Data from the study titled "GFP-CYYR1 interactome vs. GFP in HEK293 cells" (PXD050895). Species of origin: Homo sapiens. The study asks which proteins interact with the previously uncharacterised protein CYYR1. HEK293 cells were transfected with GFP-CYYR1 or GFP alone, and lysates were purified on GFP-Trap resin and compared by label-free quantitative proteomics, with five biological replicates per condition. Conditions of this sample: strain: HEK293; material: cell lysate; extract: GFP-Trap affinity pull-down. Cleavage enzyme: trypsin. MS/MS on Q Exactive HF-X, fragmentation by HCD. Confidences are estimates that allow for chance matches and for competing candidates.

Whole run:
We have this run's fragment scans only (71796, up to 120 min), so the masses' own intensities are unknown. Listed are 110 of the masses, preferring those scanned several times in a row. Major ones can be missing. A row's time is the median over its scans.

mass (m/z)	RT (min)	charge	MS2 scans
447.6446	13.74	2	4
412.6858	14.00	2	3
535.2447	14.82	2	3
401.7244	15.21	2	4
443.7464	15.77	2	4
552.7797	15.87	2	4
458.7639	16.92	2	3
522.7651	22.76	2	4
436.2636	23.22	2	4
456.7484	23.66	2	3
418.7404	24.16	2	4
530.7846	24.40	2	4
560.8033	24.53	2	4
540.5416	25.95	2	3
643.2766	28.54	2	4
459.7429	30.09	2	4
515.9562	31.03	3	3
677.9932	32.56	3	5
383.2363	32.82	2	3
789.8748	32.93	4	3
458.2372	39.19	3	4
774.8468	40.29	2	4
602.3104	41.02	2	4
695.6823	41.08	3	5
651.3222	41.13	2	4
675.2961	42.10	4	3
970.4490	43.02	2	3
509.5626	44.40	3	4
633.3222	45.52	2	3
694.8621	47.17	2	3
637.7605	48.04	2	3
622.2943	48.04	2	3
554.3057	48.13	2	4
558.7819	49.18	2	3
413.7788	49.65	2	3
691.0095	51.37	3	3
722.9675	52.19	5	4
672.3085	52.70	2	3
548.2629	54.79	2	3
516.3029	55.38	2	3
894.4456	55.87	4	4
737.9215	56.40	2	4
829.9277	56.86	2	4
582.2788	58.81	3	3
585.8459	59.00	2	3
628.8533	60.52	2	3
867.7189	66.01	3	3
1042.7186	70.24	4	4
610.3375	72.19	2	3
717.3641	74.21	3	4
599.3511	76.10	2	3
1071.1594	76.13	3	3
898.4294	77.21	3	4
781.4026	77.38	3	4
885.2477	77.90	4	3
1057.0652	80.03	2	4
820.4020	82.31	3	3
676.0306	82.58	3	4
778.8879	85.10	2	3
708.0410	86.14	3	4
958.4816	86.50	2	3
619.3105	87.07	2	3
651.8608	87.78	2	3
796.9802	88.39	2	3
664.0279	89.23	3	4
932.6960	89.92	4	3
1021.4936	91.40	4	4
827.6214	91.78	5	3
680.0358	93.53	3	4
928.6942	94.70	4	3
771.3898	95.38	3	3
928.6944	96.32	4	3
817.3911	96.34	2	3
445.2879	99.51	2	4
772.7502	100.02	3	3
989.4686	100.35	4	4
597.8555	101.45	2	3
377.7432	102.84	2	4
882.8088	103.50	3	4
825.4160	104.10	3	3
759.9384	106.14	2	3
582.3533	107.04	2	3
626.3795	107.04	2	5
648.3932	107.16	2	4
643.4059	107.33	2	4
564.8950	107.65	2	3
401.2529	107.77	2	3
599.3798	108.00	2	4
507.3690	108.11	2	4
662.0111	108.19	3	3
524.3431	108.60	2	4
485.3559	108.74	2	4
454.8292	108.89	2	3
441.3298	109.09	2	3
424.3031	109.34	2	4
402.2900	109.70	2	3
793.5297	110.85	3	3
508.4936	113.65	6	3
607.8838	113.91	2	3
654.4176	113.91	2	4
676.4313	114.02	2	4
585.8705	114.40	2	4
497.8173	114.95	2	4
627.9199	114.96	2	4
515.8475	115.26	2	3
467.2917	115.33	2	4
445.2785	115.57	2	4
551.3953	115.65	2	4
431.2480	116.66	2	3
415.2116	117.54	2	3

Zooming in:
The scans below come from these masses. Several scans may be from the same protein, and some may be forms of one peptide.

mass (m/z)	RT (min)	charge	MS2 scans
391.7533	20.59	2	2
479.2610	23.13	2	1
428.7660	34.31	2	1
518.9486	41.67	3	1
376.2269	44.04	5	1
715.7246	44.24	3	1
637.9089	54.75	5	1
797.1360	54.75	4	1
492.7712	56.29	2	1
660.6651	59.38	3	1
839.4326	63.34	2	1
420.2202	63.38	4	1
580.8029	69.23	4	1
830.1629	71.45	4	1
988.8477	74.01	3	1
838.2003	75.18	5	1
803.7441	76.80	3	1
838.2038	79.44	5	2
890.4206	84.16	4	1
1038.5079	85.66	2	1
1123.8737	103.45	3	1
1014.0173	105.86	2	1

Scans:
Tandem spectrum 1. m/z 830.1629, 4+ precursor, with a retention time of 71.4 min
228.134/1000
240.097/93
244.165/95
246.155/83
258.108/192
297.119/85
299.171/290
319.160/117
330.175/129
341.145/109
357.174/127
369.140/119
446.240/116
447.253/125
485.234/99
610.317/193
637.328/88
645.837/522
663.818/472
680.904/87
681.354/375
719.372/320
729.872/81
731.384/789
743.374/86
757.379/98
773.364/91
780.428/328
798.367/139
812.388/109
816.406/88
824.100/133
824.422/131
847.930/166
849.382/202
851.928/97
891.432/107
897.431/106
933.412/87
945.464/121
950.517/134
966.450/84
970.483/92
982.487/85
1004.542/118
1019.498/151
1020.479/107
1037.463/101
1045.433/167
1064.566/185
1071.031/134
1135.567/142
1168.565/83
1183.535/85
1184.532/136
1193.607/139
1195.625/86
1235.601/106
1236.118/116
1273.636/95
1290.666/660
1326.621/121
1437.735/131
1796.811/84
Potential peptides:
1. VQEQLGNDVVEKYDYVFPENGLVAYKDGK isolated at M+1 | moderate, 65%
2. VQEQLGN(+0.98)DVVEKYDYVFPENGLVAYKDGK | very weak, 20%
The 1 Da shift has two readings: isotope or deamidation.
Marked peaks (top candidate):
b2 228.13
y12 1290.67
y12^2 645.84
y6 681.35
y7 780.43
y13^2 719.37
internal QLG 299.17
y5 610.32
internal QE 258.11
y10 1064.57
y11 1193.61
y9 950.52
y13 1437.74
b3 357.17
y4 447.25
y3 319.16
internal PEN 341.15
b4 485.23
y12-17 1273.64
internal QE-18 240.10
b6-18 637.33
b9-17 966.45

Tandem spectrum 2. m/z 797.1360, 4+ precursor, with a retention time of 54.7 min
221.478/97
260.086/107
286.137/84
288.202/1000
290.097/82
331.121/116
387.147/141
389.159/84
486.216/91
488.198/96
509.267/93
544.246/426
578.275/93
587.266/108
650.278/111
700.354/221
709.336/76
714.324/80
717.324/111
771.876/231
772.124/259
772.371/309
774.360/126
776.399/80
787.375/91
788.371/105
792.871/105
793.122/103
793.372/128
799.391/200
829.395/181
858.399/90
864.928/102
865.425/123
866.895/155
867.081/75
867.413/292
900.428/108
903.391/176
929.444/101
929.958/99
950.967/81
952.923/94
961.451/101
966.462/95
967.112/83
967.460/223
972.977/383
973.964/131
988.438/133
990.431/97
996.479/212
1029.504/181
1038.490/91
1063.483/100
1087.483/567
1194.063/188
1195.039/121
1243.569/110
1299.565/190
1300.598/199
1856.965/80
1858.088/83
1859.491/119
Potential peptides:
1. TPSSDVLVFDYTKHPAKPDPSGECNPDLR | very strong, 99%
Marked peaks:
y2 288.20
y10 1087.48
y10^2 544.25
y18-17^2 972.98
y28^4+2i 772.37
y28^4+i 772.12
y28^4 771.88
y26^3 967.46
b7 700.35
y27^3 996.48
y12 1299.57
y21^2 1194.06
y22^3 829.40
y8 903.39
y16^2 866.90
internal PSSD 387.15
prec-17^4+2i 793.37
y12^2 650.28
y6 717.32
y22^2 1243.57
b6 587.27
prec-17^4 792.87
prec-17^4+i 793.12
y9 990.43
b5 488.20
y16^3 578.28
internal PAKPD 509.27
internal PSSDV 486.22
b14-17^2 787.38
y16-17^2 858.40
b3 286.14
internal SSD 290.10
y13^2 714.32
y23^3 867.08

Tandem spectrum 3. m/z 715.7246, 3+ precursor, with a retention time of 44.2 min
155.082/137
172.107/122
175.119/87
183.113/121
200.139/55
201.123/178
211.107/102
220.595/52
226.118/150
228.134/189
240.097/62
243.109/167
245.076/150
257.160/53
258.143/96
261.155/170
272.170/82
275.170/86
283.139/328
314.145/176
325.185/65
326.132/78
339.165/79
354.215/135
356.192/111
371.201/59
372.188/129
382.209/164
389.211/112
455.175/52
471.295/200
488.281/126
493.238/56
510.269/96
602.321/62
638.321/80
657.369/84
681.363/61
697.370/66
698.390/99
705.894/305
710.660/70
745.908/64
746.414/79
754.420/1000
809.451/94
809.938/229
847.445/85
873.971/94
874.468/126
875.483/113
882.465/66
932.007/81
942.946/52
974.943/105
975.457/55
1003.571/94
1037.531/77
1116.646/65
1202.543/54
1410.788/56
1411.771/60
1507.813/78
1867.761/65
Potential peptides:
1. GPQVQQPPPSNRFLQPVQK | very strong, 99%
Marked peaks:
y13^2 754.42
b3 283.14
y12^2 705.89
y14-17^2 809.94
y4 471.30
internal QV 228.13
b4 382.21
internal PQ 226.12
b2 155.08
a4 354.22
y15-17^2+i 874.47
internal QVQ 356.19
y2-17 258.14
b5 510.27
y14-18^2 809.45
y15-17^2 873.97
y2 275.17
y11^2 657.37
y16^2 932.01
b6 638.32
y13-17^2+i 746.41
y13 1507.81
y15^2 882.47
y12-17^2 697.37
internal PQV 325.19
y13-17^2 745.91
b5-17 493.24
y12 1410.79
internal QV-28 200.14
y2-18 257.16

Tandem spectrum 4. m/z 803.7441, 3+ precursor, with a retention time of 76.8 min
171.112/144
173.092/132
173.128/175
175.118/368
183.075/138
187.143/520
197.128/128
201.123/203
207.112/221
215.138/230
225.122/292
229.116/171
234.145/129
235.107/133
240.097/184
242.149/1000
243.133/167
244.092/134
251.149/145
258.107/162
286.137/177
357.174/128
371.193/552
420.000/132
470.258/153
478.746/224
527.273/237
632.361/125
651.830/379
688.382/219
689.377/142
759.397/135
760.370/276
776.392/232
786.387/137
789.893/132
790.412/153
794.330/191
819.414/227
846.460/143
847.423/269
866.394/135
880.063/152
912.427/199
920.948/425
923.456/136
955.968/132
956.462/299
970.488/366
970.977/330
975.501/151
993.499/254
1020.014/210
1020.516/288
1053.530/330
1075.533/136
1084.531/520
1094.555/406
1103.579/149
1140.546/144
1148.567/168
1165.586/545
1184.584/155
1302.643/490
Potential peptides:
1. LQEVVFDYLHATAYQNTALGR | very strong, 99%
Marked peaks:
b2 242.15
b3 371.19
y11 1165.59
y19^2 1084.53
y12 1302.64
y16^2 920.95
y10 1094.56
y12^2 651.83
y1 175.12
y17^2 970.49
b2-17 225.12
y18^2+i 1020.52
y15^2 847.42
y9 993.50
internal AY-28 207.11
y18^2 1020.01
internal EV-28 201.12
y16-17^2 912.43
internal QE-18 240.10
internal EV 229.12
y20^2 1148.57
internal QE 258.11
b4 470.26
y9-18 975.50
internal LH 251.15
internal LG 171.11
y19-18^2 1075.53
y7 759.40
internal AY 235.11
y14^2 789.89
internal AT 173.09
internal QEV 357.17

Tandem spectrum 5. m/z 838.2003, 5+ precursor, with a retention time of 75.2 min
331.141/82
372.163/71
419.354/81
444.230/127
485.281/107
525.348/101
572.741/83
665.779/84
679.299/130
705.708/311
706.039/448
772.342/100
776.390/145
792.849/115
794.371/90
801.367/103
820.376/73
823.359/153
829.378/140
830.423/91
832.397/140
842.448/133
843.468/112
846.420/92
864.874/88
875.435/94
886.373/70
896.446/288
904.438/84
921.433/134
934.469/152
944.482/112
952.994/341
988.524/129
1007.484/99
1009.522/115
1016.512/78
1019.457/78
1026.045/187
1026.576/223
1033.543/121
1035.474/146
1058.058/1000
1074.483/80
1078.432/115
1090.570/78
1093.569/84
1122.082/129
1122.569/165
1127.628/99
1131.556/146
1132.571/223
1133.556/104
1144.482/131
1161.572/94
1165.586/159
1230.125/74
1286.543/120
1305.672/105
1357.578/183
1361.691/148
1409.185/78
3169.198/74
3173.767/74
Potential peptides:
1. VNPSQTHNNMYAWGQESGAPILTDDVSLQVFM(+15.99)DHLKK | strong, 90%
Marked peaks:
y18^2 1058.06
y18^3+i 706.04
y16^2 952.99
y18^3 705.71
y15^2 896.45
b12 1357.58
y21^2 1165.59
y7 934.47
y11 1361.69
b12^2 679.30
y20^2 1122.08
y8 1033.54
b11 1286.54
y17^2 1009.52
y16-17^2 944.48
y4 525.35
b13^2 772.34
b15^2 864.87
y19^2 1093.57
y8-17 1016.51
y22^2 1230.13
internal WGQ 372.16

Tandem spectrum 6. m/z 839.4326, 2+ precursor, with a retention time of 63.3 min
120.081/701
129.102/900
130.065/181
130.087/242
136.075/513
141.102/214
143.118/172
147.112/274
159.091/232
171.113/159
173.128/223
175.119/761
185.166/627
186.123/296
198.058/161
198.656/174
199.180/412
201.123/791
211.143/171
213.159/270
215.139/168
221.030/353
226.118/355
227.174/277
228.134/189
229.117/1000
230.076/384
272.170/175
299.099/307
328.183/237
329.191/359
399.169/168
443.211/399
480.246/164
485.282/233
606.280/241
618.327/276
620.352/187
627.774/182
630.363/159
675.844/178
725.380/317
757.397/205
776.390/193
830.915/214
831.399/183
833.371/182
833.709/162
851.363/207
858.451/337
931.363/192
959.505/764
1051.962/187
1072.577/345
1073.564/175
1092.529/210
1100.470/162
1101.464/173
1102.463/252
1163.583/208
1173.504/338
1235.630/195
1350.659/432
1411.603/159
Potential peptides:
1. DLVDYITTHYKGPR | very strong, 99%
Marked peaks:
b2 229.12
a2 201.12
y8 959.51
y1 175.12
internal LV-28 185.17
Y immonium 136.08
y11 1350.66
b4 443.21
y3 329.19
y9 1072.58
y7 858.45
y12^2 725.38
internal KG 186.12
y10^2 618.33
internal LV 213.16
b5 606.28
b3 328.18
prec-17^2 830.92
y6 757.40
y10 1235.63
y5 620.35
y11^2 675.84
y2 272.17
internal IT 215.14
y8^2 480.25

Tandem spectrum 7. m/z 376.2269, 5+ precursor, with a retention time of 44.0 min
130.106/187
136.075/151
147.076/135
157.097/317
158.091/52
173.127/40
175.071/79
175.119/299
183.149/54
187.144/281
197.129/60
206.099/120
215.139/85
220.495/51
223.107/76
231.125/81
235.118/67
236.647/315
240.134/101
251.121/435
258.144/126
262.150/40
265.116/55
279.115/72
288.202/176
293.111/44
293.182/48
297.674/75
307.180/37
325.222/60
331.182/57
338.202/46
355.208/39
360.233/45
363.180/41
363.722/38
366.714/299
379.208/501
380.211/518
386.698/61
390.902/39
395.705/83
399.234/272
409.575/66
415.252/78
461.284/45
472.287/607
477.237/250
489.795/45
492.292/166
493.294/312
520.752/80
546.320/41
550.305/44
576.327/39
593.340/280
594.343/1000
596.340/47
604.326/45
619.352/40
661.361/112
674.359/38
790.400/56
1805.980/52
Potential peptides:
1. KHPLHLLIPHGAFQIR | strong, 90%
Marked peaks:
y1 175.12
y3-17 399.23
y2 288.20
b11^3 415.25
y1-17 158.09
b6-17^2 355.21
y10^2 576.33
b6^2 363.72
y6-17 674.36
b5^2 307.18

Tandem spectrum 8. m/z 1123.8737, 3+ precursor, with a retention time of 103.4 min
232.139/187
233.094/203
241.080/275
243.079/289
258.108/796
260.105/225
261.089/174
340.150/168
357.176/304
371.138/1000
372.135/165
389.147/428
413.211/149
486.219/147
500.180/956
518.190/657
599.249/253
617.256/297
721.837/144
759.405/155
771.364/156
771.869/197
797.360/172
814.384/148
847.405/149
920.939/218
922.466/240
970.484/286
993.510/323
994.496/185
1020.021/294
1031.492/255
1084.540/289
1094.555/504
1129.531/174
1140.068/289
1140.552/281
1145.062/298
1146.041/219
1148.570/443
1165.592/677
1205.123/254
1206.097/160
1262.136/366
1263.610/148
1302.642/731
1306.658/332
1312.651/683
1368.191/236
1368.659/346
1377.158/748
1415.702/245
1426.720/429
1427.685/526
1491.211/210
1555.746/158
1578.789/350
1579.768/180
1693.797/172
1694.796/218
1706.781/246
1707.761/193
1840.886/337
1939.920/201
Compared with scan 4, the neutral mass is about 960.39 Da heavier. Shared peaks include scan 4's y11, y12, y15^2, y16^2, y17^2, y18^2, y19^2 and y20^2.
Potential peptides:
1. EMQEVETNLQEVVFDYLHATAYQNTALGR | very strong, 99%
Marked peaks:
b3-18 371.14
b4-18 500.18
internal QE 258.11
y24^2 1377.16
y12 1302.64
y23^2 1312.65
y11 1165.59
b4 518.19
y10 1094.56
y20^2 1148.57
y25^2 1426.72
b3 389.15
y22^2 1262.14
y14 1578.79
y24-17^2 1368.66
y16 1840.89
y9 993.51
internal QEV 357.18
b5 617.26
y18^2 1020.02
b2-18 243.08
y19^2 1084.54
y20-17^2 1140.07
y17^2 970.48
y21^2 1205.12
b5-18 599.25
y13 1415.70
y8 922.47
y24-18^2 1368.19
internal MQ 260.11
y15+i 1694.80
y16^2 920.94
y26^2 1491.21
a2 233.09
y17 1939.92
y2 232.14
b19-18^2 1129.53
b2 261.09
y15 1693.80
y7 759.41
y15^2 847.41
internal QEVE 486.22

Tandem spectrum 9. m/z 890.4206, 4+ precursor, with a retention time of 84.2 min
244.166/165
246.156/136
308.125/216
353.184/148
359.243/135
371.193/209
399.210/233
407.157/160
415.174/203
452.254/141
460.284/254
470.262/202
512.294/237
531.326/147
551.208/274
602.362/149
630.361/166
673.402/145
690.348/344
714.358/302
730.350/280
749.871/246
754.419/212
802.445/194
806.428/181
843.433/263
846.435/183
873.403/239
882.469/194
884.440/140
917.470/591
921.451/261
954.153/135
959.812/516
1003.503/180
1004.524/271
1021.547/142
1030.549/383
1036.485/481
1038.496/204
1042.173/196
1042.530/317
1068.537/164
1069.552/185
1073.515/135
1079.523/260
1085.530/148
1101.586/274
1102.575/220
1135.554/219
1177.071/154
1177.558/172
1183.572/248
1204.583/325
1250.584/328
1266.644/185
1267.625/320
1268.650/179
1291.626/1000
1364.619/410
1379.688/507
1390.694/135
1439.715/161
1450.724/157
Potential peptides:
1. SGYQDMPEYENFRHLLQAPVDDAQEILHSR | strong, 90%
Marked peaks:
y24^3 959.81
y12 1379.69
y12^2 690.35
b5 551.21
y10 1183.57
y4 512.29
y3 399.21
b3 308.13
y6 754.42
internal QEI 371.19
y7 882.47
y15^2 846.44
y25^3 1003.50
y9 1068.54
internal YQD 407.16
y13 1450.72
y22^3 884.44
y23^2 1390.69
Probable co-eluting peptide: NNWNDVDDFNWLAR (2+, m/z 889.90): y2 246.16, b3 415.17, y6 806.43, y7 921.45, y8 1036.49, y9 1135.55, y10 1250.58, y11 1364.62

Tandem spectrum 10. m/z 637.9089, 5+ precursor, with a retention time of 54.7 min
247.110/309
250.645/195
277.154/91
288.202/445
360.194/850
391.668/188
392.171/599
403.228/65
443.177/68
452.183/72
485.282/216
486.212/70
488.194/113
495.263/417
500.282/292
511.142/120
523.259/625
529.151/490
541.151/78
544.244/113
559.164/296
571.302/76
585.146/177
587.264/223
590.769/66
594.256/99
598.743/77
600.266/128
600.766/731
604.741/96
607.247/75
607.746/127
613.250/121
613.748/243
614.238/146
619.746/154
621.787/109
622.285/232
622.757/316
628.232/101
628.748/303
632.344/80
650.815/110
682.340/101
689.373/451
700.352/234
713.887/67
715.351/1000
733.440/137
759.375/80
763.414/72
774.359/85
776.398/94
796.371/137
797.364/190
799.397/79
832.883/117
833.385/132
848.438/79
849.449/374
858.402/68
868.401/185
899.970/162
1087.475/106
The same neutral mass as scan 2, in a different charge state and at about the same time. Recurring here: that scan's b5, b6, b7, y2, y10 and y10^2.
Potential peptides:
1. TPSSDVLVFDYTKHPAKPDPSGECNPDLR | strong, 90%
Marked peaks:
y2 288.20
y4 500.28
b7 700.35
b6 587.26
y4^2 250.65
y21^3 796.37
b5 488.19
y10^2 544.24
y10 1087.48
b7-18 682.34
y3 403.23

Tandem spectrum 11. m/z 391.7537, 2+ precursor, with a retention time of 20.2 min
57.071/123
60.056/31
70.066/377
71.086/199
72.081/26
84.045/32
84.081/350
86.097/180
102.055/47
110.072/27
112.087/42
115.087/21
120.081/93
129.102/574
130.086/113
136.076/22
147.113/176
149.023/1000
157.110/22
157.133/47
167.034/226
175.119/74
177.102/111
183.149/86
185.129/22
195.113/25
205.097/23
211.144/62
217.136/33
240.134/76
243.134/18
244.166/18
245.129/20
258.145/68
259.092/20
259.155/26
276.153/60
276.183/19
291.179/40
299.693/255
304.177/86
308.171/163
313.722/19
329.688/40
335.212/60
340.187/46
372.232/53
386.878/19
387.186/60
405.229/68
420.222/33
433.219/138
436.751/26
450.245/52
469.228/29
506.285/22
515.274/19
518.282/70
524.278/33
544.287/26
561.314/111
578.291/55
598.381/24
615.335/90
Potential peptides: none found

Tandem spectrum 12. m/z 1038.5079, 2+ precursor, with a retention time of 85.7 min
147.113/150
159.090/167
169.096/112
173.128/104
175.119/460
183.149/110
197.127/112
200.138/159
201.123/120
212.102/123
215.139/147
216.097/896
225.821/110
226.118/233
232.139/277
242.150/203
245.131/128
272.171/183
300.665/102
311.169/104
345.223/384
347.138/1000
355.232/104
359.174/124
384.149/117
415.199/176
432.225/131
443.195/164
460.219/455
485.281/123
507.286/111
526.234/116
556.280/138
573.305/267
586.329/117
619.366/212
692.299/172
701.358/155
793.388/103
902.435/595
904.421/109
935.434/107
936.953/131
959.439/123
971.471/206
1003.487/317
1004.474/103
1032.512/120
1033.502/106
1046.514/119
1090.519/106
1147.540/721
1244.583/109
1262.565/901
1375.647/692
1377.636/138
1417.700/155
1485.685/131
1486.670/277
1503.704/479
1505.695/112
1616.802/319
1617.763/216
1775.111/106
Potential peptides:
1. TNMLLQLDGSTPICEDIGR | very strong, 99%
Marked peaks:
b3 347.14
y12 1262.57
b2 216.10
y11 1147.54
y13 1375.65
y8 902.44
y14 1503.70
y1 175.12
b4 460.22
y3 345.22
y15 1616.80
y9 1003.49
y14-17 1486.67
y2 232.14
b5 573.31
internal LQ 242.15
internal TPIC 415.20
y6 692.30
b4-17 443.20
b6 701.36
b5-17 556.28
y14-18 1485.69
a4 432.23
internal ML 245.13
internal NML 359.17
y10 1090.52
internal LLQ 355.23

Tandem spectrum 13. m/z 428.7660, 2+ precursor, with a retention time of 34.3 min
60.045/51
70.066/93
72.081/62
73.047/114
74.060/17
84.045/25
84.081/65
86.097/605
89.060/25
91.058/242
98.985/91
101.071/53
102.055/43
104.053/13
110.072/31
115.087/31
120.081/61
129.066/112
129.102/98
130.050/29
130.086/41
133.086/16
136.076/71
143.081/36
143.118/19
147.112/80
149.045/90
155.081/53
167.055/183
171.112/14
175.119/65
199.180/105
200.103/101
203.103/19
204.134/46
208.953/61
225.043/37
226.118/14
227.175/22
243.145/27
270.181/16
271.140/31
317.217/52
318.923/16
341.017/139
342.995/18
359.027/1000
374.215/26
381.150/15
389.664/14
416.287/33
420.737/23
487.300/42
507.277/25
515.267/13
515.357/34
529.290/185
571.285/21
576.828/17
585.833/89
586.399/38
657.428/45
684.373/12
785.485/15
Potential peptides:
1. AGAAAVVLGK | very strong, 99%
Marked peaks:
L/I immonium 86.10
b2 129.07
b3 200.10
y1-18 129.10
y1 147.11
K-17 immonium 84.08
V immonium 72.08
a2 101.07
y3 317.22
y2 204.13
y7 657.43
y1-17 130.09
y5 515.36
y4 416.29
b4 271.14
a4 243.15
internal AVV 270.18
y9 785.49

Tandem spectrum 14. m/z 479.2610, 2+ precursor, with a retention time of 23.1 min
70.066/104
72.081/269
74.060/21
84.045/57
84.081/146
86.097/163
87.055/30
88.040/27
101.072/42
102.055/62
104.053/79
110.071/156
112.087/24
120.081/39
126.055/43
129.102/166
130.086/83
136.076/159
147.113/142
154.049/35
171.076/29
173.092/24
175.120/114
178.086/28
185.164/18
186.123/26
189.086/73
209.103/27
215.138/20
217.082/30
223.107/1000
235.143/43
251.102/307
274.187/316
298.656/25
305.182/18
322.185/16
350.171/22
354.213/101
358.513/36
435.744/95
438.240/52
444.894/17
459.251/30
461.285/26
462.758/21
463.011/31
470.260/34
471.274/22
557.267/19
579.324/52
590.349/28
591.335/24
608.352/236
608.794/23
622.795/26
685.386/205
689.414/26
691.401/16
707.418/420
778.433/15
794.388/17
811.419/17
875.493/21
Potential peptides:
1. SYVFRGTK | very strong, 99%
Marked peaks:
a2 223.11
y6 707.42
b2 251.10
V immonium 72.08
y5 608.35
y1-18 129.10
Y immonium 136.08
K-17 immonium 84.08
y1 147.11
y6^2 354.21
y7^2 435.74
y1-17 130.09
F immonium 120.08
prec-18^2 470.26
y4 461.29
y6-18 689.41
R-17 immonium 112.09
b3 350.17
T immonium 74.06
y3 305.18
b7-17 794.39

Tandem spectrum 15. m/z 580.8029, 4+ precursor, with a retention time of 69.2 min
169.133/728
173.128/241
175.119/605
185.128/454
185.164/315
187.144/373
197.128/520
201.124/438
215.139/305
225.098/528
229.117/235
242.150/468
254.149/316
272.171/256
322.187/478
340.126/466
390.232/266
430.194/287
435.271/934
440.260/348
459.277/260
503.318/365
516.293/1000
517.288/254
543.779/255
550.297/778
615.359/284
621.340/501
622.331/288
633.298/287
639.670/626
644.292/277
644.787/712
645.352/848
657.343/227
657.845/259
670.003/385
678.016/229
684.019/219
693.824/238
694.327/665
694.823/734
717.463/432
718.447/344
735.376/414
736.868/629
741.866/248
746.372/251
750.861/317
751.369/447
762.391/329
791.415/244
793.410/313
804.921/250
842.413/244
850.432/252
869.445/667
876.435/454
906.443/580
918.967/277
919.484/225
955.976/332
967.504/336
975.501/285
Potential peptides:
1. LQAPVDDAQEILHSRFPMPR | strong, 85%
Marked peaks:
y1 175.12
y15^2 906.44
b2 242.15
b14-17^2+i 751.37
y17^3 670.00
y16^2 955.98
b14-17^2 750.86
y2 272.17
y13^2 791.42

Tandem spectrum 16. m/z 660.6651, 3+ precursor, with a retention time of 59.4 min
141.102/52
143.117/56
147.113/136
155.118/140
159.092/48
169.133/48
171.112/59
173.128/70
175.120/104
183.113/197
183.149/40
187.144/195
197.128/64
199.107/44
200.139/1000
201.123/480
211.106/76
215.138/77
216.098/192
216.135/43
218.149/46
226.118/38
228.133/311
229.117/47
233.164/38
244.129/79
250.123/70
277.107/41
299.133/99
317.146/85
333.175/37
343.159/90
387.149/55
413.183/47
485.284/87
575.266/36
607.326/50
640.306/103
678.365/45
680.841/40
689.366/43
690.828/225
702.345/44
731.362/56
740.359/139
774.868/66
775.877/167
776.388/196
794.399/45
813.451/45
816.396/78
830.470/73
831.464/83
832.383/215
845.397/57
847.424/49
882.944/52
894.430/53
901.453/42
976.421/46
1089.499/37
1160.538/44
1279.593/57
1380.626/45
Potential peptides:
1. TNTLAVTGGEDDKAFVWR | very strong, 99%
Marked peaks:
y12^2 690.83
b2 216.10
y14^2 775.88
y13^2 740.36
y1 175.12
y11^2 640.31
b3-18 299.13
b3 317.15
y11 1279.59
y13-18^2 731.36
b17-18^2 894.43
y16^2 882.94
y4 607.33
W immonium 159.09
y12 1380.63
y5 678.37

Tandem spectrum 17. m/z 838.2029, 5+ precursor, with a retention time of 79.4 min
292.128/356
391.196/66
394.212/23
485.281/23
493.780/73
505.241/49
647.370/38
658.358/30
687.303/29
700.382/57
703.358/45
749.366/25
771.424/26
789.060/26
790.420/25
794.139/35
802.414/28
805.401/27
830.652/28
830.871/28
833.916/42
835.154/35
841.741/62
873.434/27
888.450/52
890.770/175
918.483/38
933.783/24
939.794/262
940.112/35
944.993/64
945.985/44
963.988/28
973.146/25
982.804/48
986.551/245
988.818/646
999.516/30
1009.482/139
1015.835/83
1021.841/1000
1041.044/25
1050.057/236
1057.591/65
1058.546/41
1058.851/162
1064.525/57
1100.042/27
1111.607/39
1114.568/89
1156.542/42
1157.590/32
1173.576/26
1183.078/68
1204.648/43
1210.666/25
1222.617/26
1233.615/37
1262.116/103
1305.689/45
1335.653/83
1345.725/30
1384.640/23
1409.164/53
Potential peptides:
1. VNPSQTHNNM(+15.99)YAWGQESGAPILTDDVSLQVFMDHLKK | weak, 60%
Marked peaks:
y18^2 1050.06
y16^2 944.99
y18^3 700.38
y15^2 888.45
y24-18^2 1305.69
y7 918.48
y21^2 1157.59
y11 1345.73
b12^2 687.30
y6 771.42
y18-18^2 1041.04
Probable co-eluting peptide: VETGVLKPGMVVTFAPVNVTTEVK (3+, m/z 839.13): y9 986.55, y10 1057.59, b11 1111.61, y11 1204.65

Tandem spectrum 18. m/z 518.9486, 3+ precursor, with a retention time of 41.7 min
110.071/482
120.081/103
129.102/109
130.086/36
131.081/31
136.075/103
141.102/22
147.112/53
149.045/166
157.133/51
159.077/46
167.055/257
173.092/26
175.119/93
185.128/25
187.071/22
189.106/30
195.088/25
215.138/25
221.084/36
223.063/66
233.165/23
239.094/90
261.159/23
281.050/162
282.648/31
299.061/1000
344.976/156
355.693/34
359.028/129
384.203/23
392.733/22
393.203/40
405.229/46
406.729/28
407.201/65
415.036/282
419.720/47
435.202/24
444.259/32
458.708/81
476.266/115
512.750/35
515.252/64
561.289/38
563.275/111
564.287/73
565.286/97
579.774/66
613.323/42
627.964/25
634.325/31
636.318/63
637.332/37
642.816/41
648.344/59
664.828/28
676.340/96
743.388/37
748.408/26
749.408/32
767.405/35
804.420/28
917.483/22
Potential peptides:
1. RRWEALPAMPTAR | weak, 55%
Marked peaks:
y1 175.12
y7 743.39
y4 444.26
b6^2 406.73
Probable co-eluting peptide: YRDAGLHCLELGHTGEAGPHAMVR (5+, m/z 518.85): y3 405.23, b3 435.20, y4 476.27, y5 613.32, b6 676.34

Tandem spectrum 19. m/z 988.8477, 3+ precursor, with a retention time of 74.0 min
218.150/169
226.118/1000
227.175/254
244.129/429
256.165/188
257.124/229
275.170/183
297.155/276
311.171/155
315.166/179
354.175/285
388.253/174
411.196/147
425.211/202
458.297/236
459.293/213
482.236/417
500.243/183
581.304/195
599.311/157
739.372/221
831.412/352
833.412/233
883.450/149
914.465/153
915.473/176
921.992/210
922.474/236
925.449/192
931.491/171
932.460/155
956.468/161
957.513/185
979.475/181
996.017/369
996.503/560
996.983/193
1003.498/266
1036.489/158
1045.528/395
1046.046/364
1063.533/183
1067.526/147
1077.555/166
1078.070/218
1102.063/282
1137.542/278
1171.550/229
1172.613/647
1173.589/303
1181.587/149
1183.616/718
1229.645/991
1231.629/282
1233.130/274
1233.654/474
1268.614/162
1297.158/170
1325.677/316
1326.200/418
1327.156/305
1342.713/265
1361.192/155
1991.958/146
Potential peptides:
1. GSVAGGAVYLVYDQELLGPSDKSQAALQK | very strong, 99%
Marked peaks:
b3-18 226.12
y12 1229.65
y21^2 1183.62
y11 1172.61
b3 244.13
b7-18 482.24
y19^2 1045.53
y18^2 996.02
y25^2 1325.68
b5-18 354.18
y20^2 1102.06
b4-18 297.16
y22^2 1233.13
y13 1342.71
internal LL 227.18
internal AGGA 257.12
y4 459.29
b8-18 581.30
internal AAL 256.17
y2 275.17
b7 500.24
b4 315.17
y3 388.25
y24^2 1297.16
b8 599.31
y26^2 1361.19
y17^2 914.47
b6-18 411.20

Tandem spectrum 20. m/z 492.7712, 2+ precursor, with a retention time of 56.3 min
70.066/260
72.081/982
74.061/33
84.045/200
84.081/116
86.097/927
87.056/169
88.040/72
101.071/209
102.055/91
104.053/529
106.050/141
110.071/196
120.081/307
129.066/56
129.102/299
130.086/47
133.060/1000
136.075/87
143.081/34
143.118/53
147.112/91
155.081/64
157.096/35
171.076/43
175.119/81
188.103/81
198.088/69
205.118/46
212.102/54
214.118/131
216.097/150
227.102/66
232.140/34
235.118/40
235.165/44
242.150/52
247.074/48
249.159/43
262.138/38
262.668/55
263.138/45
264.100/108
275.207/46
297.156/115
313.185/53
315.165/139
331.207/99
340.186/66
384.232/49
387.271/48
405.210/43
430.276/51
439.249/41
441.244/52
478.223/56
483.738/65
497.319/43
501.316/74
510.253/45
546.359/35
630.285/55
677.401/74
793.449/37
Potential peptides:
1. VNVQPELVS | very strong, 98%
Marked peaks:
V immonium 72.08
L/I immonium 86.10
P immonium 70.07
Q immonium 101.07
E-18 immonium 84.05
N immonium 87.06
y1 106.05
b2 214.12
E immonium 102.06
y1-18 88.04
internal PEL 340.19
b3 313.19
b4 441.24
y2 205.12
Probable co-eluting peptide: LNRLPAAGVGDMVMATVKK (4+, m/z 493.53): y1 147.11, y2 275.21, b3 384.23, b4 497.32, y5 546.36, y6 677.40

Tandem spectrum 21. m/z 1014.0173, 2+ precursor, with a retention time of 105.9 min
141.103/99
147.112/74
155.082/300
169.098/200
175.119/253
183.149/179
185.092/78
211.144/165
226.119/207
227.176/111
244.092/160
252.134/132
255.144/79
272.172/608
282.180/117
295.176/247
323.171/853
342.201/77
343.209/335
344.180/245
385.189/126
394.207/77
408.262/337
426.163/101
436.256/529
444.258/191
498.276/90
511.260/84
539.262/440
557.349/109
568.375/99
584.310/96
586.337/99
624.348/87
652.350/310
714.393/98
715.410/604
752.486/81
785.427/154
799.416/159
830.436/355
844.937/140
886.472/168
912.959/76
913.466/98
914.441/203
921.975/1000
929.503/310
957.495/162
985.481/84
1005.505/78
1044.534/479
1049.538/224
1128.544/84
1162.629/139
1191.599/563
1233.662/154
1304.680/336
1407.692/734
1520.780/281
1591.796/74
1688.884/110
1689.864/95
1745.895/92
Potential peptides:
1. (+42.01)-AAPGPALCLFDVDGTLTAPR | very strong, 99%
Marked peaks:
y18^2 921.98
internal APGP 323.17
y13 1407.69
y2 272.17
y7 715.41
y11 1191.60
internal PGPAL 436.26
y10 1044.53
internal PGPALC 539.26
y8 830.44
y12 1304.68
y3 343.21
y9 929.50
internal PG 155.08
y14 1520.78
y1 175.12
internal APG 226.12
internal AP 169.10
y4 444.26
y19^2 957.50
y16^2 844.94
internal PGP 252.13
internal PALC 385.19
internal PAL 282.18
internal AP-28 141.10
y18-17^2 913.47
y17 1745.90
internal PALCL 498.28
y2-17 255.14
prec-17^2 1005.51
b2 185.09

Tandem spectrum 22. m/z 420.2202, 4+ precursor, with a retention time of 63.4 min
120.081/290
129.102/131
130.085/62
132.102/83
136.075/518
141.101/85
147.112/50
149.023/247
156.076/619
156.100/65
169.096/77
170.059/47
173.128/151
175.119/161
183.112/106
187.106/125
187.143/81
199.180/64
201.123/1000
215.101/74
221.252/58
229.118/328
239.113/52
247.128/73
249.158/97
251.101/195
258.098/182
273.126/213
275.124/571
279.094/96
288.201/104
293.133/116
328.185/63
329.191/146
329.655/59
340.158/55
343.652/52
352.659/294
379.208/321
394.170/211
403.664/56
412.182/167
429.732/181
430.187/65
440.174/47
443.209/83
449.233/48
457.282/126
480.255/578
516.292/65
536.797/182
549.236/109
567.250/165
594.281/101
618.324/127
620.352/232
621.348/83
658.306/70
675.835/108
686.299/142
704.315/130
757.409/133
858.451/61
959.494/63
Same neutral mass as scan 6, at another charge and at about the same time. Shared peaks include scan 6's y3, y5, y6, y7, y8, y8^2, y10^2 and y11^2.
Potential peptides:
1. DLVDYITTHYKGPR | very strong, 99%
Marked peaks:
a2 201.12
y8^2 480.26
Y immonium 136.08
b2 229.12
y6^2 379.21
y5 620.35
internal DY-28 251.10
y9^2 536.80
y7^2 429.73
y1 175.12
y3 329.19
y6 757.41
y10^2 618.32
y4 457.28
internal VD-28 187.11
y11^2 675.84
internal DY 279.09
b4 443.21
internal VD 215.10
y8 959.49
b3 328.19
y7 858.45
internal TTH 340.16
internal TH 239.11

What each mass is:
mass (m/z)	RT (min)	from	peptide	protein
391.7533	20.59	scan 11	unknown	-
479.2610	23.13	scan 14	SYVFRGTK	SEC23A (or a close relative)
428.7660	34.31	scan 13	AGAAAVVLGK	KLHDC8B
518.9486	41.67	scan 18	RRWEALPAMPTAR (uncertain)	KLHDC8B, if the peptide is right
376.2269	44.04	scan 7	KHPLHLLIPHGAFQIR	RLIG1
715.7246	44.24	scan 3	GPQVQQPPPSNRFLQPVQK	SEC23A
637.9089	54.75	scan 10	TPSSDVLVFDYTKHPAKPDPSGECNPDLR	RBBP7
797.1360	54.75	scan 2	TPSSDVLVFDYTKHPAKPDPSGECNPDLR	RBBP7
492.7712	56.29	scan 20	VNVQPELVS	RABGGTB
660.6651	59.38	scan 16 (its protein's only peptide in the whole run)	TNTLAVTGGEDDKAFVWR	AAMP (rests on one peptide)
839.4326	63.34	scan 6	DLVDYITTHYKGPR	PMPCB
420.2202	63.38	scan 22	DLVDYITTHYKGPR	PMPCB
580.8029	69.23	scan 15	LQAPVDDAQEILHSRFPMPR	SEC23A
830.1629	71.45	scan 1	VQEQLGNDVVEKYDYVFPENGLVAYKDGK isolated at M+1 (uncertain)	PMM2
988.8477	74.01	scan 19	GSVAGGAVYLVYDQELLGPSDKSQAALQK	MICOS13
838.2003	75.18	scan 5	VNPSQTHNNMYAWGQESGAPILTDDVSLQVFM(+15.99)DHLKK	SEC23A
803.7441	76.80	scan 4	LQEVVFDYLHATAYQNTALGR	PMPCB
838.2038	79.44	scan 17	VNPSQTHNNM(+15.99)YAWGQESGAPILTDDVSLQVFMDHLKK (uncertain)	SEC23A, if the peptide is right
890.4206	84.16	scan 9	SGYQDMPEYENFRHLLQAPVDDAQEILHSR	SEC23A
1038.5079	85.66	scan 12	TNMLLQLDGSTPICEDIGR	PMPCB
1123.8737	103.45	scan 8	EMQEVETNLQEVVFDYLHATAYQNTALGR	PMPCB
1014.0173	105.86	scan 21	(+42.01)-AAPGPALCLFDVDGTLTAPR	PMM2

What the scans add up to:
- Scans 1 and 21: 2 peptides of Phosphomannomutase 2 (PMM2, O15305). These scans cover residues 2-21 and 52-80 of its 246 residues.
- Scans 3, 5, 9, 14 and 15: 5 peptides of Protein transport protein Sec23A (SEC23A, Q15436). These scans cover residues 186-193, 217-235, 670-704 and 722-758 of its 765 residues. 1 of the peptides could also come from a close relative. Scan 17 may belong here too.
- Scans 4, 6, 8, 12 and 22: 4 peptides of Mitochondrial-processing peptidase subunit beta (PMPCB, O75439). These scans cover residues 181-209, 225-238 and 406-424 of its 489 residues.